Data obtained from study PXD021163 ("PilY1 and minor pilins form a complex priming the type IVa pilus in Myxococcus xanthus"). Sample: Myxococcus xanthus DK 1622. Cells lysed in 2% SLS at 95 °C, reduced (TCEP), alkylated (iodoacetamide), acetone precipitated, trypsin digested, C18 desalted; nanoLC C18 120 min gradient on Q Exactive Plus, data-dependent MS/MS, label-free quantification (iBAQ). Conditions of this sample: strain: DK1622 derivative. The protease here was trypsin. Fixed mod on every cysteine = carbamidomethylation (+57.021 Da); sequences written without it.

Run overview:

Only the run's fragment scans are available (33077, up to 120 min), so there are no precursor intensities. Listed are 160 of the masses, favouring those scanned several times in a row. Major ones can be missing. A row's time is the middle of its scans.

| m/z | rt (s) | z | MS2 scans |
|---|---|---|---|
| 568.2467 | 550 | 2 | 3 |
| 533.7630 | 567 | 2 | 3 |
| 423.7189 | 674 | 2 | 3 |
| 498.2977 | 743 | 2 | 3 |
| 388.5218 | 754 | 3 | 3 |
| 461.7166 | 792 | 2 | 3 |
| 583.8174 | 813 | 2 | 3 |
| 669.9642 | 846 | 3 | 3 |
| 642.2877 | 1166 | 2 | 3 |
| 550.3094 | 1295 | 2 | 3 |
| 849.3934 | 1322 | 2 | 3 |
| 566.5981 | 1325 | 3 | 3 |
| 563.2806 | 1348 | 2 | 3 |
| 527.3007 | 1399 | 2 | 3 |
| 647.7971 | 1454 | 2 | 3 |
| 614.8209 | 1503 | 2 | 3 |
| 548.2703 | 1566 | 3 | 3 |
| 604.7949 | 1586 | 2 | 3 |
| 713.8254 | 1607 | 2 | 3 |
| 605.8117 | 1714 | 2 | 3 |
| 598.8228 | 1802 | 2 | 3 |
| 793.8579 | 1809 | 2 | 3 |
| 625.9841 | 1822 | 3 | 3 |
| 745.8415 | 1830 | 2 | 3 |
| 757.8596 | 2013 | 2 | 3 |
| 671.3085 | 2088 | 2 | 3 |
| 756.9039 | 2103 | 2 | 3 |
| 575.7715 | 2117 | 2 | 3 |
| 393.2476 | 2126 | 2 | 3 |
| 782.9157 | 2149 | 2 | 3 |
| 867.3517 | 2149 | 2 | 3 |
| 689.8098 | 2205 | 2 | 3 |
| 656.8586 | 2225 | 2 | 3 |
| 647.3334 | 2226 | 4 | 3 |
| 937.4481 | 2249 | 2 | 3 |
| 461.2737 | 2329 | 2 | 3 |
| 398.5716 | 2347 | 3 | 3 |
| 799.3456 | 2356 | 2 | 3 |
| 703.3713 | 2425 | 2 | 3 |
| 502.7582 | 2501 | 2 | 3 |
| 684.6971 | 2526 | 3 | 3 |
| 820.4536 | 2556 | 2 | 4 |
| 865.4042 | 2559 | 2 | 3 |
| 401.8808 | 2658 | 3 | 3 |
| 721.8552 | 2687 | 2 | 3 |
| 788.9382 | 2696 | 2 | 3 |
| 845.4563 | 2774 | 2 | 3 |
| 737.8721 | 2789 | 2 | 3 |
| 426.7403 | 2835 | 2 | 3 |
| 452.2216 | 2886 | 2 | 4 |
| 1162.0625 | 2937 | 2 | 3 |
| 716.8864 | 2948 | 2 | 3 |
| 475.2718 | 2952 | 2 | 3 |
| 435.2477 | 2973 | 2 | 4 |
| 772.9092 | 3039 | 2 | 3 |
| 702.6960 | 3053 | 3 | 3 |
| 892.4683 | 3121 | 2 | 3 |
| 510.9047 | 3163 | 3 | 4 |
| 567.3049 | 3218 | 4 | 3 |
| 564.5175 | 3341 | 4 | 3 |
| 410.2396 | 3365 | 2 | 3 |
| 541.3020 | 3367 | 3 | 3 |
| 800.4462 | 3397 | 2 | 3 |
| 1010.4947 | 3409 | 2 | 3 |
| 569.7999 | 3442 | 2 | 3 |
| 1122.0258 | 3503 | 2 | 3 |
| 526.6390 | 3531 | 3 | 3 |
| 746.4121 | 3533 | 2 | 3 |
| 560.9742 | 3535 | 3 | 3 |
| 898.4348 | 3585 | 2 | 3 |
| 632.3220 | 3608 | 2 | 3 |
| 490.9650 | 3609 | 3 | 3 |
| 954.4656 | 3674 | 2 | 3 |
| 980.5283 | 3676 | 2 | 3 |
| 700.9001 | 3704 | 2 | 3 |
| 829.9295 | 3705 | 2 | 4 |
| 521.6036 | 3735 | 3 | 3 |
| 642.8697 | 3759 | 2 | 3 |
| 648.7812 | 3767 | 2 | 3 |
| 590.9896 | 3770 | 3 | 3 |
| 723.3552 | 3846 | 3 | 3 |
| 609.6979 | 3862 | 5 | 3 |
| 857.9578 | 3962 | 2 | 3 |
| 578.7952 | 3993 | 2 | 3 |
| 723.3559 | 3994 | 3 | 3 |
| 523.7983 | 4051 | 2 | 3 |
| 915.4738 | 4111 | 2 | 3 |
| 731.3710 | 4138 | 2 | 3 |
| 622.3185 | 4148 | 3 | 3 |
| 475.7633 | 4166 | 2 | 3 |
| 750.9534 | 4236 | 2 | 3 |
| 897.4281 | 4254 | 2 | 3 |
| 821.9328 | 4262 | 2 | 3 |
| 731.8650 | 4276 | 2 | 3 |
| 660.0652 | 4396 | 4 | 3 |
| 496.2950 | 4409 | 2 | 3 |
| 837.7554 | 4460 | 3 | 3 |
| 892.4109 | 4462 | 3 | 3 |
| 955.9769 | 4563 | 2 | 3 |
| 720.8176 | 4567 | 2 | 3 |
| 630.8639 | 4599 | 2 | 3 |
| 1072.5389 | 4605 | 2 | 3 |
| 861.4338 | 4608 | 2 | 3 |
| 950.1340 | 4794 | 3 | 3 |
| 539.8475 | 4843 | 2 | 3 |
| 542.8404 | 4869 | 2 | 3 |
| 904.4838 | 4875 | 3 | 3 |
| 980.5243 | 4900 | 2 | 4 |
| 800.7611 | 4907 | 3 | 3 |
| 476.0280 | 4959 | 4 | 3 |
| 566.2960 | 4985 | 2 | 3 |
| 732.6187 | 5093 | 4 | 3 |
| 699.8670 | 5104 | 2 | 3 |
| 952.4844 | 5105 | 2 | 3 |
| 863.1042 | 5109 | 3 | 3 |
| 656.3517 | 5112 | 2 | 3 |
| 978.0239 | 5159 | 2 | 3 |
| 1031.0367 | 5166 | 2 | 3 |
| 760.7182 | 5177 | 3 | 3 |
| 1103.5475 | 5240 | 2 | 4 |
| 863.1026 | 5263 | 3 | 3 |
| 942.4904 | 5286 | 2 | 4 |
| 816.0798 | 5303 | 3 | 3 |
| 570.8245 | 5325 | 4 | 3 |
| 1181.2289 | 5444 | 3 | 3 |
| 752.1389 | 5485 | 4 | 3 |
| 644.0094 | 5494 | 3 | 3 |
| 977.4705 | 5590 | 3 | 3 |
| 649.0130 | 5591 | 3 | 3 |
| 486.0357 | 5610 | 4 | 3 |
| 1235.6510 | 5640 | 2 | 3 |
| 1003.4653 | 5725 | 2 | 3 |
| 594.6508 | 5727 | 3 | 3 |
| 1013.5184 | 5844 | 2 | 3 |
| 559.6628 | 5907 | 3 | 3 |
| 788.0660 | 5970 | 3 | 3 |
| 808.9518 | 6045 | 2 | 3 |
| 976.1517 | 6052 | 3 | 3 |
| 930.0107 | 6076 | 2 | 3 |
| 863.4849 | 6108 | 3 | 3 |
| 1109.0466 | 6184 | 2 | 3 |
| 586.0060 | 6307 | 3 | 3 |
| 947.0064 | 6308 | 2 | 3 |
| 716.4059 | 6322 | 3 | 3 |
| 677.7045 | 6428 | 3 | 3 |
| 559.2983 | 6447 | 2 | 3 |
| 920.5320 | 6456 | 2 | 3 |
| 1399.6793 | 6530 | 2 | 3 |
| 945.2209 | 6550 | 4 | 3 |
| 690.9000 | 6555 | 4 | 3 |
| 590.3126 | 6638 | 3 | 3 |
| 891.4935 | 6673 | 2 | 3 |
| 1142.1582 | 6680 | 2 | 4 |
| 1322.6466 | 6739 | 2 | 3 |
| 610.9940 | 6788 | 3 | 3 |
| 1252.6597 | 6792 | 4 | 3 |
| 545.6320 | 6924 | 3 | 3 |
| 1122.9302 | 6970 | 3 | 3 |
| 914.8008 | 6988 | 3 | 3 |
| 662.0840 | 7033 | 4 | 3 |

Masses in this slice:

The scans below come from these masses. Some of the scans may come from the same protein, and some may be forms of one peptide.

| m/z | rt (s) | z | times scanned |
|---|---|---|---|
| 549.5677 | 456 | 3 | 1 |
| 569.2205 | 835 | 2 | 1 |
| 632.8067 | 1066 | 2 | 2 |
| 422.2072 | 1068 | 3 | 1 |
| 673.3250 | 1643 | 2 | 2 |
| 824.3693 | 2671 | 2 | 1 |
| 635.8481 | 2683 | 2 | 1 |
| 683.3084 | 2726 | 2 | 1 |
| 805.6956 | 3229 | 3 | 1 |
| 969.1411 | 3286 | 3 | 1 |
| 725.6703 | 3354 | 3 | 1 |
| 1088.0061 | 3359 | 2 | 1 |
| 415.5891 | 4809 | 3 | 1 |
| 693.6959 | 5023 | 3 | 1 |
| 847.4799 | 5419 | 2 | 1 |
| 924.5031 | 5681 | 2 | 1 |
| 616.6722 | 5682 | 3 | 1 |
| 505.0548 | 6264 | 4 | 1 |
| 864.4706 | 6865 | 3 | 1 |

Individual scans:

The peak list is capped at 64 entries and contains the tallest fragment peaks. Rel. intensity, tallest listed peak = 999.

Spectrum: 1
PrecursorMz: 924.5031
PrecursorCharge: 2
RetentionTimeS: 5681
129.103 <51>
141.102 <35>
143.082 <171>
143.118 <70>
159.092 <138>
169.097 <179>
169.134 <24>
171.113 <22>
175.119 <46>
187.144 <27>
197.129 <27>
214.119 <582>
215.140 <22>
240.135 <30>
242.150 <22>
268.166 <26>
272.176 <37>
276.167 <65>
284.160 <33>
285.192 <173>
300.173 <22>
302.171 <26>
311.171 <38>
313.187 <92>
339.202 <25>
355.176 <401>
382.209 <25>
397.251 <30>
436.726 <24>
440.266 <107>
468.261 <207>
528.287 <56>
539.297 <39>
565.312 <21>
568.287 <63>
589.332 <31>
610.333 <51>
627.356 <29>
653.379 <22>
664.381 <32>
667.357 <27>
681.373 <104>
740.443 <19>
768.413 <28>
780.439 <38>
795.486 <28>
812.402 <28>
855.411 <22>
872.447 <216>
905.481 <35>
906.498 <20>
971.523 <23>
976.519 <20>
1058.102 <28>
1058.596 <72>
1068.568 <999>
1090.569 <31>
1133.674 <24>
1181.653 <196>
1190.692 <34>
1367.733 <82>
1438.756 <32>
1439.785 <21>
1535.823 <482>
Candidate: AAAVPAWLPVPGELAETR
Confidence: very strong
Source protein: Uncharacterized protein (MXAN_1149, Q1DD64)
Peaks accounted for: y10 at 1068.568; b3 at 214.119; y14 at 1535.823; internal PAW at 355.176; y8 at 872.447; internal PAWL at 468.261; y11 at 1181.653; internal PA at 169.097; a4 at 285.192; b2 at 143.082; immonium W at 159.092; b4 at 313.187; y12 at 1367.733; internal AV-CO at 143.118; y2 at 276.167; y1 at 175.119; b8 at 780.439; internal WL-CO at 272.176; internal PA-CO at 141.102; internal PAWLPV at 664.381; y5 at 589.332; y14^2 at 768.413; b7 at 667.357; internal VP at 197.129; internal AVP at 268.166; internal AAVP at 339.202; internal VP-CO at 169.134; y9 at 971.523; internal AAV at 242.150; internal WL at 300.173; internal AV at 171.113; internal PAWLP at 565.312

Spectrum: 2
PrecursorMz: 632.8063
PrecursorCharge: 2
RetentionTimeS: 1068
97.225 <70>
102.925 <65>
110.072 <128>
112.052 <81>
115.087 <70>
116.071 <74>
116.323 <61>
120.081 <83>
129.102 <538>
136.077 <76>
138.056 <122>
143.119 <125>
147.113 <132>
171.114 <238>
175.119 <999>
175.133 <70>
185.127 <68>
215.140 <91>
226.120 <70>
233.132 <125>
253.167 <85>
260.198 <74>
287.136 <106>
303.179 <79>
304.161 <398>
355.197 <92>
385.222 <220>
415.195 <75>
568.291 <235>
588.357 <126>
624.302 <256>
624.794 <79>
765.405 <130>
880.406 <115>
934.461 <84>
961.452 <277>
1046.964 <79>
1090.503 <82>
Candidate: LRDHYFEER
Confidence: strong
Source protein: PrkA AAA domain-containing protein (MXAN_4046, Q1D548)
Peaks accounted for: y1 at 175.119; y2 at 304.161; b7 at 961.452; p-NH3^2 at 624.302; b3 at 385.222; immonium H at 110.072; y6 at 880.406; y2-NH3 at 287.136; b2-NH3 at 253.167; immonium F at 120.081; b8 at 1090.503; immonium Y at 136.077; y3-H2O at 415.195

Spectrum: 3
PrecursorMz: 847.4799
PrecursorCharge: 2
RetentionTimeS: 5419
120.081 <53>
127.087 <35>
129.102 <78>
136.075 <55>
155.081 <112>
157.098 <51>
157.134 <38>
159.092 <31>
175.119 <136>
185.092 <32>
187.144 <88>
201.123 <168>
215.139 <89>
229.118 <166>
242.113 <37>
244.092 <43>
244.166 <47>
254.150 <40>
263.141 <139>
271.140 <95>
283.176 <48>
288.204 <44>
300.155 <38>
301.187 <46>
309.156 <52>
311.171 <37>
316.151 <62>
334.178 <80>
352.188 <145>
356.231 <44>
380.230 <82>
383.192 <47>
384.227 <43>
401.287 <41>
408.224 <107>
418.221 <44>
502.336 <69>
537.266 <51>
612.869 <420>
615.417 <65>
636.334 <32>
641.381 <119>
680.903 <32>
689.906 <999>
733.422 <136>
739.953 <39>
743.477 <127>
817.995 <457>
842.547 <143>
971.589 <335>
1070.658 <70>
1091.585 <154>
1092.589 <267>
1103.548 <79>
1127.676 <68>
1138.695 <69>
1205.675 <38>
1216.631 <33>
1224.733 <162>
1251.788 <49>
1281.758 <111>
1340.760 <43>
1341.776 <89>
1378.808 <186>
Candidate: DLSPGPGVEVQLTLLR
Confidence: very strong
Source protein: Uncharacterized protein (MXAN_1149, Q1DD64)
Peaks accounted for: y13^2 at 689.906; y11^2 at 612.869; y8 at 971.589; y13 at 1378.808; a2 at 201.123; b2 at 229.118; y11 at 1224.733; y7 at 842.547; y1 at 175.119; y14^2 at 733.422; y6 at 743.477; y12^2 at 641.381; internal PG at 155.081; y12 at 1281.758; internal PGPGV at 408.224; internal LT at 215.139; internal LT-CO at 187.144; internal GV-CO at 129.102; y9 at 1070.658; y4 at 502.336; y10 at 1127.676; y5 at 615.417; b3 at 316.151; internal PGPG at 309.156; internal PGPGVE at 537.266; internal GV at 157.098; internal PGVE at 383.192; y2 at 288.204; y3 at 401.287; internal PGV at 254.150; internal SPG at 242.113; internal GPGV at 311.171; internal PG-CO at 127.087; internal SP at 185.092; y13-H2O^2 at 680.903

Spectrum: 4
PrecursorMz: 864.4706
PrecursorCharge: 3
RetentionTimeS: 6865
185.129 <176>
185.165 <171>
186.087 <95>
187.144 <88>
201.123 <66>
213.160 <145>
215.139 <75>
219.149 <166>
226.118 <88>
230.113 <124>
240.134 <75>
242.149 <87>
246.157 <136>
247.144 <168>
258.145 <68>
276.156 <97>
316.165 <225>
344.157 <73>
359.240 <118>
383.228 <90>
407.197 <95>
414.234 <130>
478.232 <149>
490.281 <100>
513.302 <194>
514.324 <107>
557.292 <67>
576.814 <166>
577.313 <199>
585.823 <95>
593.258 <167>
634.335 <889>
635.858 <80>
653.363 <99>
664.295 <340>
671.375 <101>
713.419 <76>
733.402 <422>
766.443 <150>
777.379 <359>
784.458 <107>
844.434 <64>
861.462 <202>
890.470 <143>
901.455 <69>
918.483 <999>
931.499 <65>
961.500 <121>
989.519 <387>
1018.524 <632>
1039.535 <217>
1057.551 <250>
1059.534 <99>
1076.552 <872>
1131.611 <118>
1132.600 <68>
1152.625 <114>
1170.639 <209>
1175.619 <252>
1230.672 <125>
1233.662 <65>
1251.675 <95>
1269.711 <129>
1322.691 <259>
Candidate: LVSTLAQGGETLVFVSAGQVGSMLAR
Confidence: very strong
Source protein: Uncharacterized protein (MXAN_1149, Q1DD64)
Peaks accounted for: y9 at 918.483; y6 at 634.335; y11 at 1076.552; y7 at 733.402; y10 at 989.519; y13 at 1322.691; y12 at 1175.619; b11 at 1057.551; y21^2 at 1039.535; b12 at 1170.639; y8 at 861.462; y5 at 577.313; internal LA at 185.129; a2 at 185.165; internal VF at 247.144; internal VF-CO at 219.149; b2 at 213.160; y2 at 246.157; internal TLAQ at 414.234; b13 at 1269.711; y3 at 359.240; b12-H2O at 1152.625; b5 at 514.324; y4 at 490.281; y11-NH3 at 1059.534; internal QG at 186.087; b4-H2O at 383.228; internal TL-CO at 187.144; b7 at 713.419; internal TL at 215.139; internal VSA-H2O at 240.134; internal SAGQ at 344.157; y9-NH3 at 901.455; internal VSA at 258.145; y8-NH3 at 844.434

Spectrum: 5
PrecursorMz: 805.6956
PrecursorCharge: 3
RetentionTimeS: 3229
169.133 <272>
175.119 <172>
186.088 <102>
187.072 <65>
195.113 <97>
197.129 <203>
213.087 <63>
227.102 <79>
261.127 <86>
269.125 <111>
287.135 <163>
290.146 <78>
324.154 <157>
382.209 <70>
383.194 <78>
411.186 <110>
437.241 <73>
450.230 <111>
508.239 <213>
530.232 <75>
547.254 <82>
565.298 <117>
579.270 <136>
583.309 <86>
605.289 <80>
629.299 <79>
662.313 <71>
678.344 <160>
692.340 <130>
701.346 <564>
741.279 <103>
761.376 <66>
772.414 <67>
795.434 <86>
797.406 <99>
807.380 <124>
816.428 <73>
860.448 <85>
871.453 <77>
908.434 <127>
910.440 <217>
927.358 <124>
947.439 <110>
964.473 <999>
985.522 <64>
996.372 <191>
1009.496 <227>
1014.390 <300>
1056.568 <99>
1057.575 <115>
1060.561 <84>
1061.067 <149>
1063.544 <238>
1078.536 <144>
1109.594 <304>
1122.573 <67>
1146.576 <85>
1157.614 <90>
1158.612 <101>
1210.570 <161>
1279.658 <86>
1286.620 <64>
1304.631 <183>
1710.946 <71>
Candidate: GSDSHQEWSPPELGTEVETSSR
Confidence: very strong
Source protein: Uncharacterized protein (MXAN_1149, Q1DD64)
Peaks accounted for: y13^2 at 701.346; b9 at 1014.390; b9-H2O at 996.372; y12 at 1304.631; y1 at 175.119; y6 at 678.344; internal PPE at 324.154; y10 at 1078.536; y5 at 579.270; y13-H2O^2 at 692.340; y8 at 908.434; b8 at 927.358; y7 at 807.380; y4 at 450.230; y9-H2O at 947.439; internal SPPE at 411.186; b7 at 741.279; internal PPEL at 437.241; y12-H2O at 1286.620
Likely interfering peptide: ANTLM(ox)VPTSNFEAAK [z=2] - b2 at 186.088; b3 at 287.135; b5 at 547.254; y5 at 565.298; y9 at 964.473; y10 at 1063.544; y11 at 1210.570

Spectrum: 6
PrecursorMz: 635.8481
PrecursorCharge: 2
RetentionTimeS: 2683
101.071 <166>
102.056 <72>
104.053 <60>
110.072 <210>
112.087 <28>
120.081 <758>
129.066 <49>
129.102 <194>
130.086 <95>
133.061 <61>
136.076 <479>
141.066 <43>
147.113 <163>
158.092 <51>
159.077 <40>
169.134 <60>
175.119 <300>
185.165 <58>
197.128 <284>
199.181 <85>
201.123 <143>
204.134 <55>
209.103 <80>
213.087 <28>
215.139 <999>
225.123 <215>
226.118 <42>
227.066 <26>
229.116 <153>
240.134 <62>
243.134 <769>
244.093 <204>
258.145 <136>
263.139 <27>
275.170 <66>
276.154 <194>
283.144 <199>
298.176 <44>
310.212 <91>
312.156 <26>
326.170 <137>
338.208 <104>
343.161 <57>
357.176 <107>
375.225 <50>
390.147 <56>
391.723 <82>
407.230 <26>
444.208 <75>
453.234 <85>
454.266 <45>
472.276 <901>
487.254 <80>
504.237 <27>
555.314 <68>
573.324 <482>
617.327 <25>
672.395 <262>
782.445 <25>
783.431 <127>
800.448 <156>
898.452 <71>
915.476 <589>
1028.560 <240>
Candidate: ELIDQVTPVEK
Confidence: very strong
Source protein: PrkA AAA domain-containing protein (MXAN_4046, Q1D548)
Peaks accounted for: a2 at 215.139; y4 at 472.276; b2 at 243.134; y8 at 915.476; y5 at 573.324; internal PV at 197.128; y6 at 672.395; y9 at 1028.560; b2-H2O at 225.123; internal DQ at 244.093; y1-H2O at 129.102; y2 at 276.154; immonium Q at 101.071; y1 at 147.113; y7 at 800.448; internal ID at 229.116; internal VT at 201.123; internal PVE at 326.170; y2-H2O at 258.145; y7-NH3 at 783.431; internal IDQ at 357.176; b3-H2O at 338.208; y1-NH3 at 130.086; b4-H2O at 453.234; y7-H2O^2 at 391.723; internal DQVT at 444.208; a1 at 102.056; y8-NH3 at 898.452; y5-H2O at 555.314; internal PV-CO at 169.134; internal DQV at 343.161; y3 at 375.225; y4-H2O at 454.266; internal VTP at 298.176; y7-H2O at 782.445

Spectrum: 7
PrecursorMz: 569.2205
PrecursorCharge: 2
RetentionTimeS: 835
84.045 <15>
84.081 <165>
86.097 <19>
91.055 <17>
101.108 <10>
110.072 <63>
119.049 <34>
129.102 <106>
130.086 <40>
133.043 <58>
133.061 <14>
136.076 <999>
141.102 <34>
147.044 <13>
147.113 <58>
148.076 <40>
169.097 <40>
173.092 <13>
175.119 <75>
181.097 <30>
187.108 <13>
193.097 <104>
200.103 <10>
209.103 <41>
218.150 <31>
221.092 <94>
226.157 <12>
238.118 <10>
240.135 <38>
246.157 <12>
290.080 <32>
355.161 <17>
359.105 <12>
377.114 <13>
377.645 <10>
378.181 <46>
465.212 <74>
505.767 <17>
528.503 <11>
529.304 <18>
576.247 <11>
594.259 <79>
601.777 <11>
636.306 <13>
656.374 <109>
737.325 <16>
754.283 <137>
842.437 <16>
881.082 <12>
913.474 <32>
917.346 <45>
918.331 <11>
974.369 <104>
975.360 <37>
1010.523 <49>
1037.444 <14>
Candidate: YGYCESCAK
Confidence: very strong
Source protein: PrkA AAA domain-containing protein (MXAN_4046, Q1D548)
Peaks accounted for: immonium Y at 136.076; immonium K-NH3 at 84.081; y6 at 754.283; y1-H2O at 129.102; y8 at 974.369; a2 at 193.097; b2 at 221.092; y5 at 594.259; y4 at 465.212; immonium C(cam) at 133.043; y1 at 147.113; y3 at 378.181; y7 at 917.346; y1-NH3 at 130.086; internal CE at 290.080; y2 at 218.150; immonium E-H2O at 84.045; internal CES at 377.114; y5-H2O at 576.247; y6^2 at 377.645; immonium K at 101.108
Likely interfering peptide: KPAADPAVVDR [z=2] - y1 at 175.119; b2 at 226.157; y6 at 656.374; y8 at 842.437; y9 at 913.474; y10 at 1010.523

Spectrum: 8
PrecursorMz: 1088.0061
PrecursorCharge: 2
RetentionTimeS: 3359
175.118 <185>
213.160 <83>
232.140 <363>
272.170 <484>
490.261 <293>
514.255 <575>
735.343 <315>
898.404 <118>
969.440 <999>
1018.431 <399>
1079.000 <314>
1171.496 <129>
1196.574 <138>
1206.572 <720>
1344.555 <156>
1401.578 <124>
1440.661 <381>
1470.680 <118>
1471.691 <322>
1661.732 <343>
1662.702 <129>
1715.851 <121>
Candidate: LREDLFTESDAYPNYEGR
Confidence: strong
Source protein: PrkA AAA domain-containing protein (MXAN_4046, Q1D548)
Peaks accounted for: y8 at 969.440; b10 at 1206.572; b4 at 514.255; b12 at 1440.661; y2 at 232.140; y14 at 1661.732; y6 at 735.343; p-H2O^2 at 1079.000; y1 at 175.118; y10 at 1171.496; y12 at 1401.578; y7 at 898.404

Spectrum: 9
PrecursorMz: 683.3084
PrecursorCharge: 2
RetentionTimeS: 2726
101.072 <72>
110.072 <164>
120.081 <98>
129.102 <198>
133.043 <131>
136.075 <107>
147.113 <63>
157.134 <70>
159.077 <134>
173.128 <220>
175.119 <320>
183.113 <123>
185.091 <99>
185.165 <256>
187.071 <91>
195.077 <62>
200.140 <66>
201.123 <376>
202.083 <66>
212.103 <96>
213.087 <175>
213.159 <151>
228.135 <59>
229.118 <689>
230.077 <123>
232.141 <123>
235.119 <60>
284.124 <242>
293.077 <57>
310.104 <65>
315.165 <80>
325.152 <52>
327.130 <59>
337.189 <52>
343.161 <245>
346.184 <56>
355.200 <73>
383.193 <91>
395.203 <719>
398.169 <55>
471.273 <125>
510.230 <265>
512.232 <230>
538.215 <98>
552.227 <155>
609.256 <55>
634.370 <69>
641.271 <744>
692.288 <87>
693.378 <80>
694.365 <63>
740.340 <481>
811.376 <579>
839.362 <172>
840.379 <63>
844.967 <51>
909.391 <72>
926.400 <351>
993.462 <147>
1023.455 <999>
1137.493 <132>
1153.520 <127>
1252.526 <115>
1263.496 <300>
Candidate: LDNPDAVMDYGR
Confidence: very strong
Source protein: PrkA AAA domain-containing protein (MXAN_4046, Q1D548)
Peaks accounted for: y9 at 1023.455; y5 at 641.271; y3 at 395.203; b2 at 229.118; y7 at 811.376; y6 at 740.340; a2 at 201.123; y8 at 926.400; y1 at 175.119; y4 at 510.230; b3 at 343.161; internal PDA at 284.124; y9^2 at 512.232; internal PD at 213.087; b8-NH3 at 839.362; internal DA-CO at 159.077; y10 at 1137.493; y2 at 232.141; internal DN at 230.077; y11 at 1252.526; immonium Y at 136.075; internal PD-CO at 185.091; b5-NH3 at 538.215; internal NP at 212.103; internal DA at 187.071; internal PDAV at 383.193; a3 at 315.165; internal DN-CO at 202.083; internal DNP at 327.130; internal NPDA at 398.169; b6-NH3 at 609.256; b3-H2O at 325.152

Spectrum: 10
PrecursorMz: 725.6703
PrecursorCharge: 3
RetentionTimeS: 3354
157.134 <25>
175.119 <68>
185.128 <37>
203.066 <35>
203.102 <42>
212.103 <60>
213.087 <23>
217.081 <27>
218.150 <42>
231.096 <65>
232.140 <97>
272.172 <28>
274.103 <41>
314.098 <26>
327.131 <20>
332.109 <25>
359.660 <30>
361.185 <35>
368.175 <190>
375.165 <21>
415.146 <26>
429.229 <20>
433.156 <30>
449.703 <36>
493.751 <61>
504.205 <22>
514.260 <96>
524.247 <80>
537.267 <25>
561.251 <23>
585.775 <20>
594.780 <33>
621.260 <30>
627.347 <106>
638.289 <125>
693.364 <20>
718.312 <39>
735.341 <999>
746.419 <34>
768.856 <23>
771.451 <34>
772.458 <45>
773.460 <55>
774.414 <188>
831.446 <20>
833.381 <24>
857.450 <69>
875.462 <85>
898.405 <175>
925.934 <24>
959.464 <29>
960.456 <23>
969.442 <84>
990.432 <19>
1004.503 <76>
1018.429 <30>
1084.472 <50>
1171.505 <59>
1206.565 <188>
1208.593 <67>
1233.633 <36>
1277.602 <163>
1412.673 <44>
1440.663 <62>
Same neutral mass as scan 8, at another charge and at about the same time. Recurring here: scan 8's b10, b12, y1, y2, y6, y7, y8 and y10.
Candidate: LREDLFTESDAYPNYEGR
Confidence: very strong
Source protein: PrkA AAA domain-containing protein (MXAN_4046, Q1D548)
Peaks accounted for: y6 at 735.341; y6^2 at 368.175; b6 at 774.414; b10 at 1206.565; y7 at 898.405; b11 at 1277.602; y5 at 638.289; b5 at 627.347; y2 at 232.140; b4 at 514.260; b7 at 875.462; y8 at 969.442; y4 at 524.247; b8 at 1004.503; b7-H2O at 857.450; y1 at 175.119; internal TE at 231.096; b12 at 1440.663; b8-H2O^2 at 493.751; internal PN at 212.103; y10 at 1171.505; y9 at 1084.472; a12 at 1412.673; internal TE-CO at 203.102; internal SDA at 274.103; y6-NH3 at 718.312; y7^2 at 449.703; internal SD at 203.066; y3 at 361.185; a6 at 746.419; b10-H2O^2 at 594.780; internal TESD at 433.156; y5-NH3 at 621.260; y6-NH3^2 at 359.660; internal ES at 217.081; internal ESD-H2O at 314.098; b9-H2O^2 at 537.267; internal ESD at 332.109; internal TE-H2O at 213.087; internal YPN at 375.165; b7-H2O^2 at 429.229

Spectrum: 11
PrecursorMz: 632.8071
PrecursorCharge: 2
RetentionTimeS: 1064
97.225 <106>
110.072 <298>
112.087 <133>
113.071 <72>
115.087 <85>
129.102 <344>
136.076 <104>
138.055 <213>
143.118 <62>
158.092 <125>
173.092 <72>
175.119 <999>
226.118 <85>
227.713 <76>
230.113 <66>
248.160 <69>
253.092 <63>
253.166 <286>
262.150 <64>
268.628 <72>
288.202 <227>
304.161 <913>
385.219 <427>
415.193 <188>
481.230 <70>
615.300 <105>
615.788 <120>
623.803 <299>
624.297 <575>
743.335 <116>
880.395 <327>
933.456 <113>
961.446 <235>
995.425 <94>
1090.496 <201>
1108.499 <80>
Same precursor as scan 2 and at about the same time. Recurring here: scan 2's b3, b7, b8, y1, y2 and y6.
Candidate: LRDHYFEER
Confidence: very strong
Source protein: PrkA AAA domain-containing protein (MXAN_4046, Q1D548)
Peaks accounted for: y1 at 175.119; y2 at 304.161; p-NH3^2 at 624.297; b3 at 385.219; y6 at 880.395; p-H2O^2 at 623.803; immonium H at 110.072; b2-NH3 at 253.166; b7 at 961.446; b8 at 1090.496; y3-H2O at 415.193; immonium R-NH3 at 112.087; y1-NH3 at 158.092; y5 at 743.335; a7 at 933.456; immonium Y at 136.076; y7 at 995.425; b7^2 at 481.230; internal DH at 253.092

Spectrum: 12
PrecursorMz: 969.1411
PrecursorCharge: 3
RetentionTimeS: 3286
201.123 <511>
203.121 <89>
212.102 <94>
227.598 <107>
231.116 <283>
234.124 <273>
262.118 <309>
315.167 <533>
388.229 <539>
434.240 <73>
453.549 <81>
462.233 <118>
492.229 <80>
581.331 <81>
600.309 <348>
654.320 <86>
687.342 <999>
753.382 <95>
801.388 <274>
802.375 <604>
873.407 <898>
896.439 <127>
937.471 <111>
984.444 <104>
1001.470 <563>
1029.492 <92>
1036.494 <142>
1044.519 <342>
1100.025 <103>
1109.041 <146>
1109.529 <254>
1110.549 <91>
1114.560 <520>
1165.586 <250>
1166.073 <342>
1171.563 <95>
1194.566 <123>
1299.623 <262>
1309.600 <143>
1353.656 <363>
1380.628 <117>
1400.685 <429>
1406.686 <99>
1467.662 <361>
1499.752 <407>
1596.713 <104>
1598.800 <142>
Candidate: TVNFNLEGASHHVVTGQLQADSPDAAAR
Confidence: very strong
Source protein: Uncharacterized protein (MXAN_1149, Q1DD64)
Peaks accounted for: y7 at 687.342; y9 at 873.407; y8 at 802.375; y10 at 1001.470; y4 at 388.229; b3 at 315.167; y11 at 1114.560; b2 at 201.123; y14 at 1400.685; y15 at 1499.752; y6 at 600.309; y21^2 at 1044.519; internal NF at 262.118; b7-NH3 at 801.388; internal NF-CO at 234.124; y13 at 1299.623; y23^2 at 1165.586; y22^2 at 1109.041; y16 at 1598.800; b17^2 at 896.439; b4 at 462.233; y10-NH3 at 984.444; y22-H2O^2 at 1100.025; b13 at 1406.686; b14^2 at 753.382; b12^2 at 654.320; y10-H2O^2 at 492.229; a4 at 434.240

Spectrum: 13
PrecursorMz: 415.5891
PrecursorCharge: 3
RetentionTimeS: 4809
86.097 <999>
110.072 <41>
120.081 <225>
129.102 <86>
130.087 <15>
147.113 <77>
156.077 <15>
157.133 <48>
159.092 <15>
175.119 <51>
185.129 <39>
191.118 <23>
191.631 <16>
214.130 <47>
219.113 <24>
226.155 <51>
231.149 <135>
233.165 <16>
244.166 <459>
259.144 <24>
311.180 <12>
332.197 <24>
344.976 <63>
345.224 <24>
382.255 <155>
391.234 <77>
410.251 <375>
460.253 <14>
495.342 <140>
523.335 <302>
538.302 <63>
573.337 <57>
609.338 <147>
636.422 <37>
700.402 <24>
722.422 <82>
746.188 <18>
Candidate: RGPVILAFFPK
Confidence: very strong
Source protein: thioredoxin-dependent peroxiredoxin (MXAN_6310, Q1CYT8)
Peaks accounted for: immonium L/I at 86.097; y2 at 244.166; b4 at 410.251; b5 at 523.335; immonium F at 120.081; a4 at 382.255; y5 at 609.338; a5 at 495.342; y1-H2O at 129.102; y6 at 722.422; y3 at 391.234; y1 at 147.113; y4 at 538.302; y2-H2O at 226.155; internal LA-CO at 157.133; b2 at 214.130; internal LA at 185.129; b6 at 636.422; b7-H2O^2 at 345.224; internal LAF at 332.197; internal AF at 219.113; internal AF-CO at 191.118; y1-NH3 at 130.087; b3 at 311.180

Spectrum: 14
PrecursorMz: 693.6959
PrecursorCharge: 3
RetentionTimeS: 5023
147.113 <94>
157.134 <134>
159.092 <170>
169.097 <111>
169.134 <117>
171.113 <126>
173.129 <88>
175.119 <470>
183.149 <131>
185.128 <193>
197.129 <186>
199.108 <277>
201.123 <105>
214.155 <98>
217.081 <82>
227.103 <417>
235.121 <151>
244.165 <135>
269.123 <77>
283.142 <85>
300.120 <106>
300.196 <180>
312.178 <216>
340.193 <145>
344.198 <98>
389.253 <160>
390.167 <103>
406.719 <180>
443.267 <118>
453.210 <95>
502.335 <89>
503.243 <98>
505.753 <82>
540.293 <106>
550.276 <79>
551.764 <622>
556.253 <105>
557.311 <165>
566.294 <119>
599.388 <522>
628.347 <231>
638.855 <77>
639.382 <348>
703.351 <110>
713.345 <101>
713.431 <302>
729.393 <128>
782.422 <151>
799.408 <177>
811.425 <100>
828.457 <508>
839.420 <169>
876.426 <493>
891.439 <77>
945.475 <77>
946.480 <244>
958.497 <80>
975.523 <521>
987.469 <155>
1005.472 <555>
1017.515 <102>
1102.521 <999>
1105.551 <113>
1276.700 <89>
Candidate: IAAFHYSTNVFDNPLLTR
Confidence: very strong
Source protein: DUF4440 domain-containing protein (MXAN_3853, Q1D5N8)
Peaks accounted for: b9 at 1005.472; y5 at 599.388; y8 at 975.523; y7 at 828.457; y1 at 175.119; y6 at 713.431; b2 at 185.128; y5^2 at 300.196; y3 at 389.253; b9-H2O at 987.469; a2 at 157.134; b6 at 703.351; b5 at 540.293; y7-NH3 at 811.425; b9^2 at 503.243; y4 at 502.335; y8-NH3 at 958.497; b8 at 891.439

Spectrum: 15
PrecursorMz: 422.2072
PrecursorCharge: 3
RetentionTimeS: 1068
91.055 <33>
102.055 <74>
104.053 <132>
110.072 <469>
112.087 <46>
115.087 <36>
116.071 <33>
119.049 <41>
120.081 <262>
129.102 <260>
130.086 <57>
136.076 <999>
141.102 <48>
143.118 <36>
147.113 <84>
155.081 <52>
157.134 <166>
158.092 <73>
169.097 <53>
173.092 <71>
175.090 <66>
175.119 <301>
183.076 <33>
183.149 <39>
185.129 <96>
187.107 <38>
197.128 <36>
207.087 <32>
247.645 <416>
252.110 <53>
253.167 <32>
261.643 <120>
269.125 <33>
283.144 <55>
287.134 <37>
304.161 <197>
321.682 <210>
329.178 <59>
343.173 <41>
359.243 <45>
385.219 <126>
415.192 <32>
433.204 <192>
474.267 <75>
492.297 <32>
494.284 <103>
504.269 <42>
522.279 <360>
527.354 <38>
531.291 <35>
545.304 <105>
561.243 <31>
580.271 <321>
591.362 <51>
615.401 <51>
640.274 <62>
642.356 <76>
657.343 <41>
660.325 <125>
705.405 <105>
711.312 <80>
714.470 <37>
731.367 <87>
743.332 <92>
Same neutral mass as scan 11, at another charge and at about the same time. Recurring here: that scan's b3, y1, y2 and y5.
Candidate: LRDHYFEER
Confidence: very strong
Source protein: PrkA AAA domain-containing protein (MXAN_4046, Q1D548)
Peaks accounted for: immonium Y at 136.076; immonium H at 110.072; b4 at 522.279; y4 at 580.271; y1 at 175.119; immonium F at 120.081; y2 at 304.161; y3 at 433.204; b3 at 385.219; b4^2 at 261.643; a4 at 494.284; y5 at 743.332; immonium E at 102.055; y1-NH3 at 158.092; immonium R-NH3 at 112.087; b4-H2O at 504.269; b5^2 at 343.173; y2-NH3 at 287.134; b2-NH3 at 253.167; y3-H2O at 415.192
Likely interfering peptide: EAPADLAR [z=2] - y3 at 359.243; y4 at 474.267; y5 at 545.304; y6 at 642.356

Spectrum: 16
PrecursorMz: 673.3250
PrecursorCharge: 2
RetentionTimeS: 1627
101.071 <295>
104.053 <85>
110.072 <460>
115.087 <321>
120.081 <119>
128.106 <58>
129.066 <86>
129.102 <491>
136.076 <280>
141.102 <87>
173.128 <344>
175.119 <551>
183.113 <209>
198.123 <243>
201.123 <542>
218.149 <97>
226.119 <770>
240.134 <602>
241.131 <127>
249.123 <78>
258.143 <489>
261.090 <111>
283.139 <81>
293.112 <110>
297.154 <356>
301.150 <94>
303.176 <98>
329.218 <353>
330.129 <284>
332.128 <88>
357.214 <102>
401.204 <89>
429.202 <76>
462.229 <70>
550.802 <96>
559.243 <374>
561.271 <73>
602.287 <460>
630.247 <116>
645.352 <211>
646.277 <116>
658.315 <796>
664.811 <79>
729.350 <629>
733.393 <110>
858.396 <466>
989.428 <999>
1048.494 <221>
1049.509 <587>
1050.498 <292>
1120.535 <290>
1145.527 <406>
Candidate: VTGVMEAPEEQR
Confidence: very strong
Source protein: PrkA AAA domain-containing protein (MXAN_4046, Q1D548)
Peaks accounted for: y8 at 989.428; y5 at 658.315; y6 at 729.350; b3-H2O at 240.134; y1 at 175.119; b2 at 201.123; b3 at 258.143; y7 at 858.396; y10 at 1145.527; a4 at 329.218; a2 at 173.128; immonium Q at 101.071; b2-H2O at 183.113; internal ME at 261.090; b4 at 357.214; y2 at 303.176; internal MEA at 332.128; immonium M at 104.053; p-NH3^2 at 664.811; y4 at 561.271

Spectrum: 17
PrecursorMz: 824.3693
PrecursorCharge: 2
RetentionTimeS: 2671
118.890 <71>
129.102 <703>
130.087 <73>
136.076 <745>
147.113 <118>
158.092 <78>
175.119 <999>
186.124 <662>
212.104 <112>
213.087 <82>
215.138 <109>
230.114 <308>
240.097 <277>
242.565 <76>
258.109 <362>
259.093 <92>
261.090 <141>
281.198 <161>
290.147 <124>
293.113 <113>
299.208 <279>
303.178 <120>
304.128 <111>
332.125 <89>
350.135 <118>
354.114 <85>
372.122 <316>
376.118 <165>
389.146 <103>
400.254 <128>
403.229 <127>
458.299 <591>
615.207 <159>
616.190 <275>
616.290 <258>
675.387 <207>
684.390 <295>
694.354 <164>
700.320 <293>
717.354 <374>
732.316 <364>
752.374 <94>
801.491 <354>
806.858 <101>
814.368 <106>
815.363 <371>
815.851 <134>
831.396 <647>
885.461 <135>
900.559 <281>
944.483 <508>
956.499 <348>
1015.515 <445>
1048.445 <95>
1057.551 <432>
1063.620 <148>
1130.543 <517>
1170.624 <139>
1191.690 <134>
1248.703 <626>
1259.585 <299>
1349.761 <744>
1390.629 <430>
Candidate: QEMEDALNAQDIDR
Confidence: very strong
Source protein: DUF4440 domain-containing protein (MXAN_3853, Q1D5N8)
Peaks accounted for: y1 at 175.119; y7 at 831.396; y10 at 1130.543; y8 at 944.483; y9 at 1015.515; y12 at 1390.629; y6 at 717.354; p-H2O^2 at 815.363; b2 at 258.109; b3-NH3 at 372.122; a2 at 230.114; y11 at 1259.585; y6-NH3 at 700.320; b2-H2O at 240.097; b5-NH3 at 616.190; internal MED at 376.118; b5-H2O at 615.207; internal EM at 261.090; p-NH3^2 at 815.851; y3 at 403.229; y2 at 290.147; y7-NH3 at 814.368; b3 at 389.146; y1-NH3 at 158.092
Likely interfering peptide: EGYELTASNPEPITK [z=2] - y1 at 147.113; b3 at 350.135; y4 at 458.299; y6 at 684.390; y9 at 956.499; y10 at 1057.551

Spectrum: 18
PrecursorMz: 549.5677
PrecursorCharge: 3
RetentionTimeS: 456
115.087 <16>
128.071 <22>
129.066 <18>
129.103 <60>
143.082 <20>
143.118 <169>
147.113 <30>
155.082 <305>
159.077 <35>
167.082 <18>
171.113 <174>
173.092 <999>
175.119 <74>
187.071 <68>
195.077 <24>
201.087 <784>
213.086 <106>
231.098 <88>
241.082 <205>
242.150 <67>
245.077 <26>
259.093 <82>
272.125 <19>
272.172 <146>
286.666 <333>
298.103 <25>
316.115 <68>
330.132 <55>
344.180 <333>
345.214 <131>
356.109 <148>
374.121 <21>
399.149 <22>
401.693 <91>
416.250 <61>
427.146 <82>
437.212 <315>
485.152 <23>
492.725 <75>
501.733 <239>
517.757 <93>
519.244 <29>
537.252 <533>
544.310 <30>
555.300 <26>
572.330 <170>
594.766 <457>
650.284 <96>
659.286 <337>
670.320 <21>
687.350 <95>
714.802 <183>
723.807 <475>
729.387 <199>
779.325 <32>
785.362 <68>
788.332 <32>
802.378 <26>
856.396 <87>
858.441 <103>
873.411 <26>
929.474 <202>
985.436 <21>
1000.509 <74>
Candidate: AEEEDAEADDSGRPR
Confidence: strong
Source protein: Lipoprotein (MXAN_1539, Q1DC33)
Peaks accounted for: a2 at 173.092; b2 at 201.087; y10^2 at 537.252; y13^2 at 723.807; y11^2 at 594.766; y12^2 at 659.286; y5^2 at 286.666; y6^2 at 344.180; y8^2 at 437.212; y9^2 at 501.733; internal EE-H2O at 241.082; y13-H2O^2 at 714.802; y5 at 572.330; internal EED-H2O at 356.109; y2 at 272.172; y12-H2O^2 at 650.284; y6 at 687.350; y7^2 at 401.693; internal EE-CO at 231.098; y8-NH3 at 856.396; internal EE at 259.093; y9-H2O^2 at 492.725; y1 at 175.119; internal EDA at 316.115; internal DA at 187.071; b3 at 330.132; internal DA-CO at 159.077; y14-H2O^2 at 779.325; y14^2 at 788.332; internal ED at 245.077; y5-NH3 at 555.300; y8 at 873.411; y7 at 802.378; internal EDA-H2O at 298.103; y9-NH3 at 985.436; internal EED at 374.121; y6-NH3 at 670.320; internal AEA at 272.125

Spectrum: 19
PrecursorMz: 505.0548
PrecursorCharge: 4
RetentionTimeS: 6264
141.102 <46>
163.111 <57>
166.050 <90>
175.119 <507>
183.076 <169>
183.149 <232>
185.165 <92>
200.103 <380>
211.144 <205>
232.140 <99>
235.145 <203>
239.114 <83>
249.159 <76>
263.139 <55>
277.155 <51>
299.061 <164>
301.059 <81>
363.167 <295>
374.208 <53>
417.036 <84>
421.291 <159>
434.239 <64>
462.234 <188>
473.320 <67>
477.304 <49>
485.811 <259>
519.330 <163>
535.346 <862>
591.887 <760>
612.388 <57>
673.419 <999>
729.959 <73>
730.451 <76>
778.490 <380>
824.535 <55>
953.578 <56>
Candidate: AQYVPLYLVELVRGLKR
Confidence: very strong
Source protein: non-specific serine/threonine protein kinase (MXAN_0933, Q1DDS9)
Peaks accounted for: y11^2 at 673.419; y9^2 at 535.346; y10^2 at 591.887; y1 at 175.119; b2 at 200.103; y13^2 at 778.490; b3 at 363.167; y8^2 at 485.811; internal PL-CO at 183.149; internal PL at 211.144; internal YV-CO at 235.145; b4 at 462.234; b2-NH3 at 183.076; y13^3 at 519.330; y7^2 at 421.291; internal LY-CO at 249.159; y12^2 at 729.959; y4 at 473.320; a4 at 434.239; y5-NH3 at 612.388; internal YV at 263.139; internal PLY at 374.208; internal LY at 277.155

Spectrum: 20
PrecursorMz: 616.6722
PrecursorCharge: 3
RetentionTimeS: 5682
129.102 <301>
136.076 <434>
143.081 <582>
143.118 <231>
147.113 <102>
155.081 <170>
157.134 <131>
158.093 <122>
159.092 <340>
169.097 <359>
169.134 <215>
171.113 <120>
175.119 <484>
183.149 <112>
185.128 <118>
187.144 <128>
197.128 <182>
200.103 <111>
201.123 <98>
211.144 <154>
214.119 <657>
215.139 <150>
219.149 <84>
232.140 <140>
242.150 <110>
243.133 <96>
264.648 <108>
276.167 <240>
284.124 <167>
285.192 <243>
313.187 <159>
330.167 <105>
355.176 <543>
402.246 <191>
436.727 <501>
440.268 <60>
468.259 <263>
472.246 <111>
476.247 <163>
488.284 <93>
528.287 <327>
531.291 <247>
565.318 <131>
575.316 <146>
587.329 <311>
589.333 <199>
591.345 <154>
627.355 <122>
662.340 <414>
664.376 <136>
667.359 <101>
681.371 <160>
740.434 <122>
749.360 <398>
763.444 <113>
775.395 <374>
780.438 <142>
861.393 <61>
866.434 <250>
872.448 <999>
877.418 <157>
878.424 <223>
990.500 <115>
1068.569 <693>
The same neutral mass as scan 1, in a different charge state and at about the same time. Shared peaks include scan 1's b4, b7, b8, y1, y2, y5, y8 and y10.
Candidate: AAAVPAWLPVPGELAETR
Confidence: very strong
Source protein: Uncharacterized protein (MXAN_1149, Q1DD64)
Peaks accounted for: y8 at 872.448; y10 at 1068.569; b3 at 214.119; b2 at 143.081; internal PAW at 355.176; y8^2 at 436.727; y1 at 175.119; y7 at 775.395; immonium W at 159.092; internal PAWL at 468.259; a4 at 285.192; y2 at 276.167; y5 at 589.333; internal PGE at 284.124; y4 at 476.247; b4 at 313.187; b8 at 780.438; y1-NH3 at 158.093; internal AAV at 242.150; b7 at 667.359

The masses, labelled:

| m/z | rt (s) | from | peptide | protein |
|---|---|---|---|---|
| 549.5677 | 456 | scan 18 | AEEEDAEADDSGRPR | Lipoprotein (Q1DC33) |
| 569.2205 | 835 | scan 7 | YGYCESCAK | PrkA AAA domain-containing protein (Q1D548) |
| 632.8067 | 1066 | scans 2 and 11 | LRDHYFEER | PrkA AAA domain-containing protein (Q1D548) |
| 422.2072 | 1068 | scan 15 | LRDHYFEER | PrkA AAA domain-containing protein (Q1D548) |
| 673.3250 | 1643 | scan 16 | VTGVMEAPEEQR | PrkA AAA domain-containing protein (Q1D548) |
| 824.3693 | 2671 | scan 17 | QEMEDALNAQDIDR | DUF4440 domain-containing protein (Q1D5N8) |
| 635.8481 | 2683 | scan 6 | ELIDQVTPVEK | PrkA AAA domain-containing protein (Q1D548) |
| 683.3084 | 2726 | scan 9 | LDNPDAVMDYGR | PrkA AAA domain-containing protein (Q1D548) |
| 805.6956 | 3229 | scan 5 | GSDSHQEWSPPELGTEVETSSR | Uncharacterized protein (Q1DD64) |
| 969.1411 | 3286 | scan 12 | TVNFNLEGASHHVVTGQLQADSPDAAAR | Uncharacterized protein (Q1DD64) |
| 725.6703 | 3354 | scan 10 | LREDLFTESDAYPNYEGR | PrkA AAA domain-containing protein (Q1D548) |
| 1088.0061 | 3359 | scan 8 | LREDLFTESDAYPNYEGR | PrkA AAA domain-containing protein (Q1D548) |
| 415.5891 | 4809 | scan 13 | RGPVILAFFPK | thioredoxin-dependent peroxiredoxin (Q1CYT8) |
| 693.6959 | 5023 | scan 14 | IAAFHYSTNVFDNPLLTR | DUF4440 domain-containing protein (Q1D5N8) |
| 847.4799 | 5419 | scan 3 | DLSPGPGVEVQLTLLR | Uncharacterized protein (Q1DD64) |
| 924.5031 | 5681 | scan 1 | AAAVPAWLPVPGELAETR | Uncharacterized protein (Q1DD64) |
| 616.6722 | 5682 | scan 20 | AAAVPAWLPVPGELAETR | Uncharacterized protein (Q1DD64) |
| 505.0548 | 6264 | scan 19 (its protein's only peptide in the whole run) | AQYVPLYLVELVRGLKR | non-specific serine/threonine protein kinase (Q1DDS9) (rests on one peptide) |
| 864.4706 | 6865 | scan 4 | LVSTLAQGGETLVFVSAGQVGSMLAR | Uncharacterized protein (Q1DD64) |

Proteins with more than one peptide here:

- Scans 1, 3, 4, 5, 12 and 20: 5 peptides of Uncharacterized protein (MXAN_1149, Q1DD64). These scans cover residues 67-88, 183-254 and 295-310 of its 315 residues.
- Scans 2, 6, 7, 8, 9, 10, 11, 15 and 16: 6 peptides of PrkA AAA domain-containing protein (MXAN_4046, Q1D548). These scans cover residues 454-464, 488-505, 617-628, 659-670, 679-687 and 728-736 of its 748 residues.
- Scans 14 and 17: 2 peptides of DUF4440 domain-containing protein (MXAN_3853, Q1D5N8). These scans cover residues 41-54 and 151-168 of its 207 residues.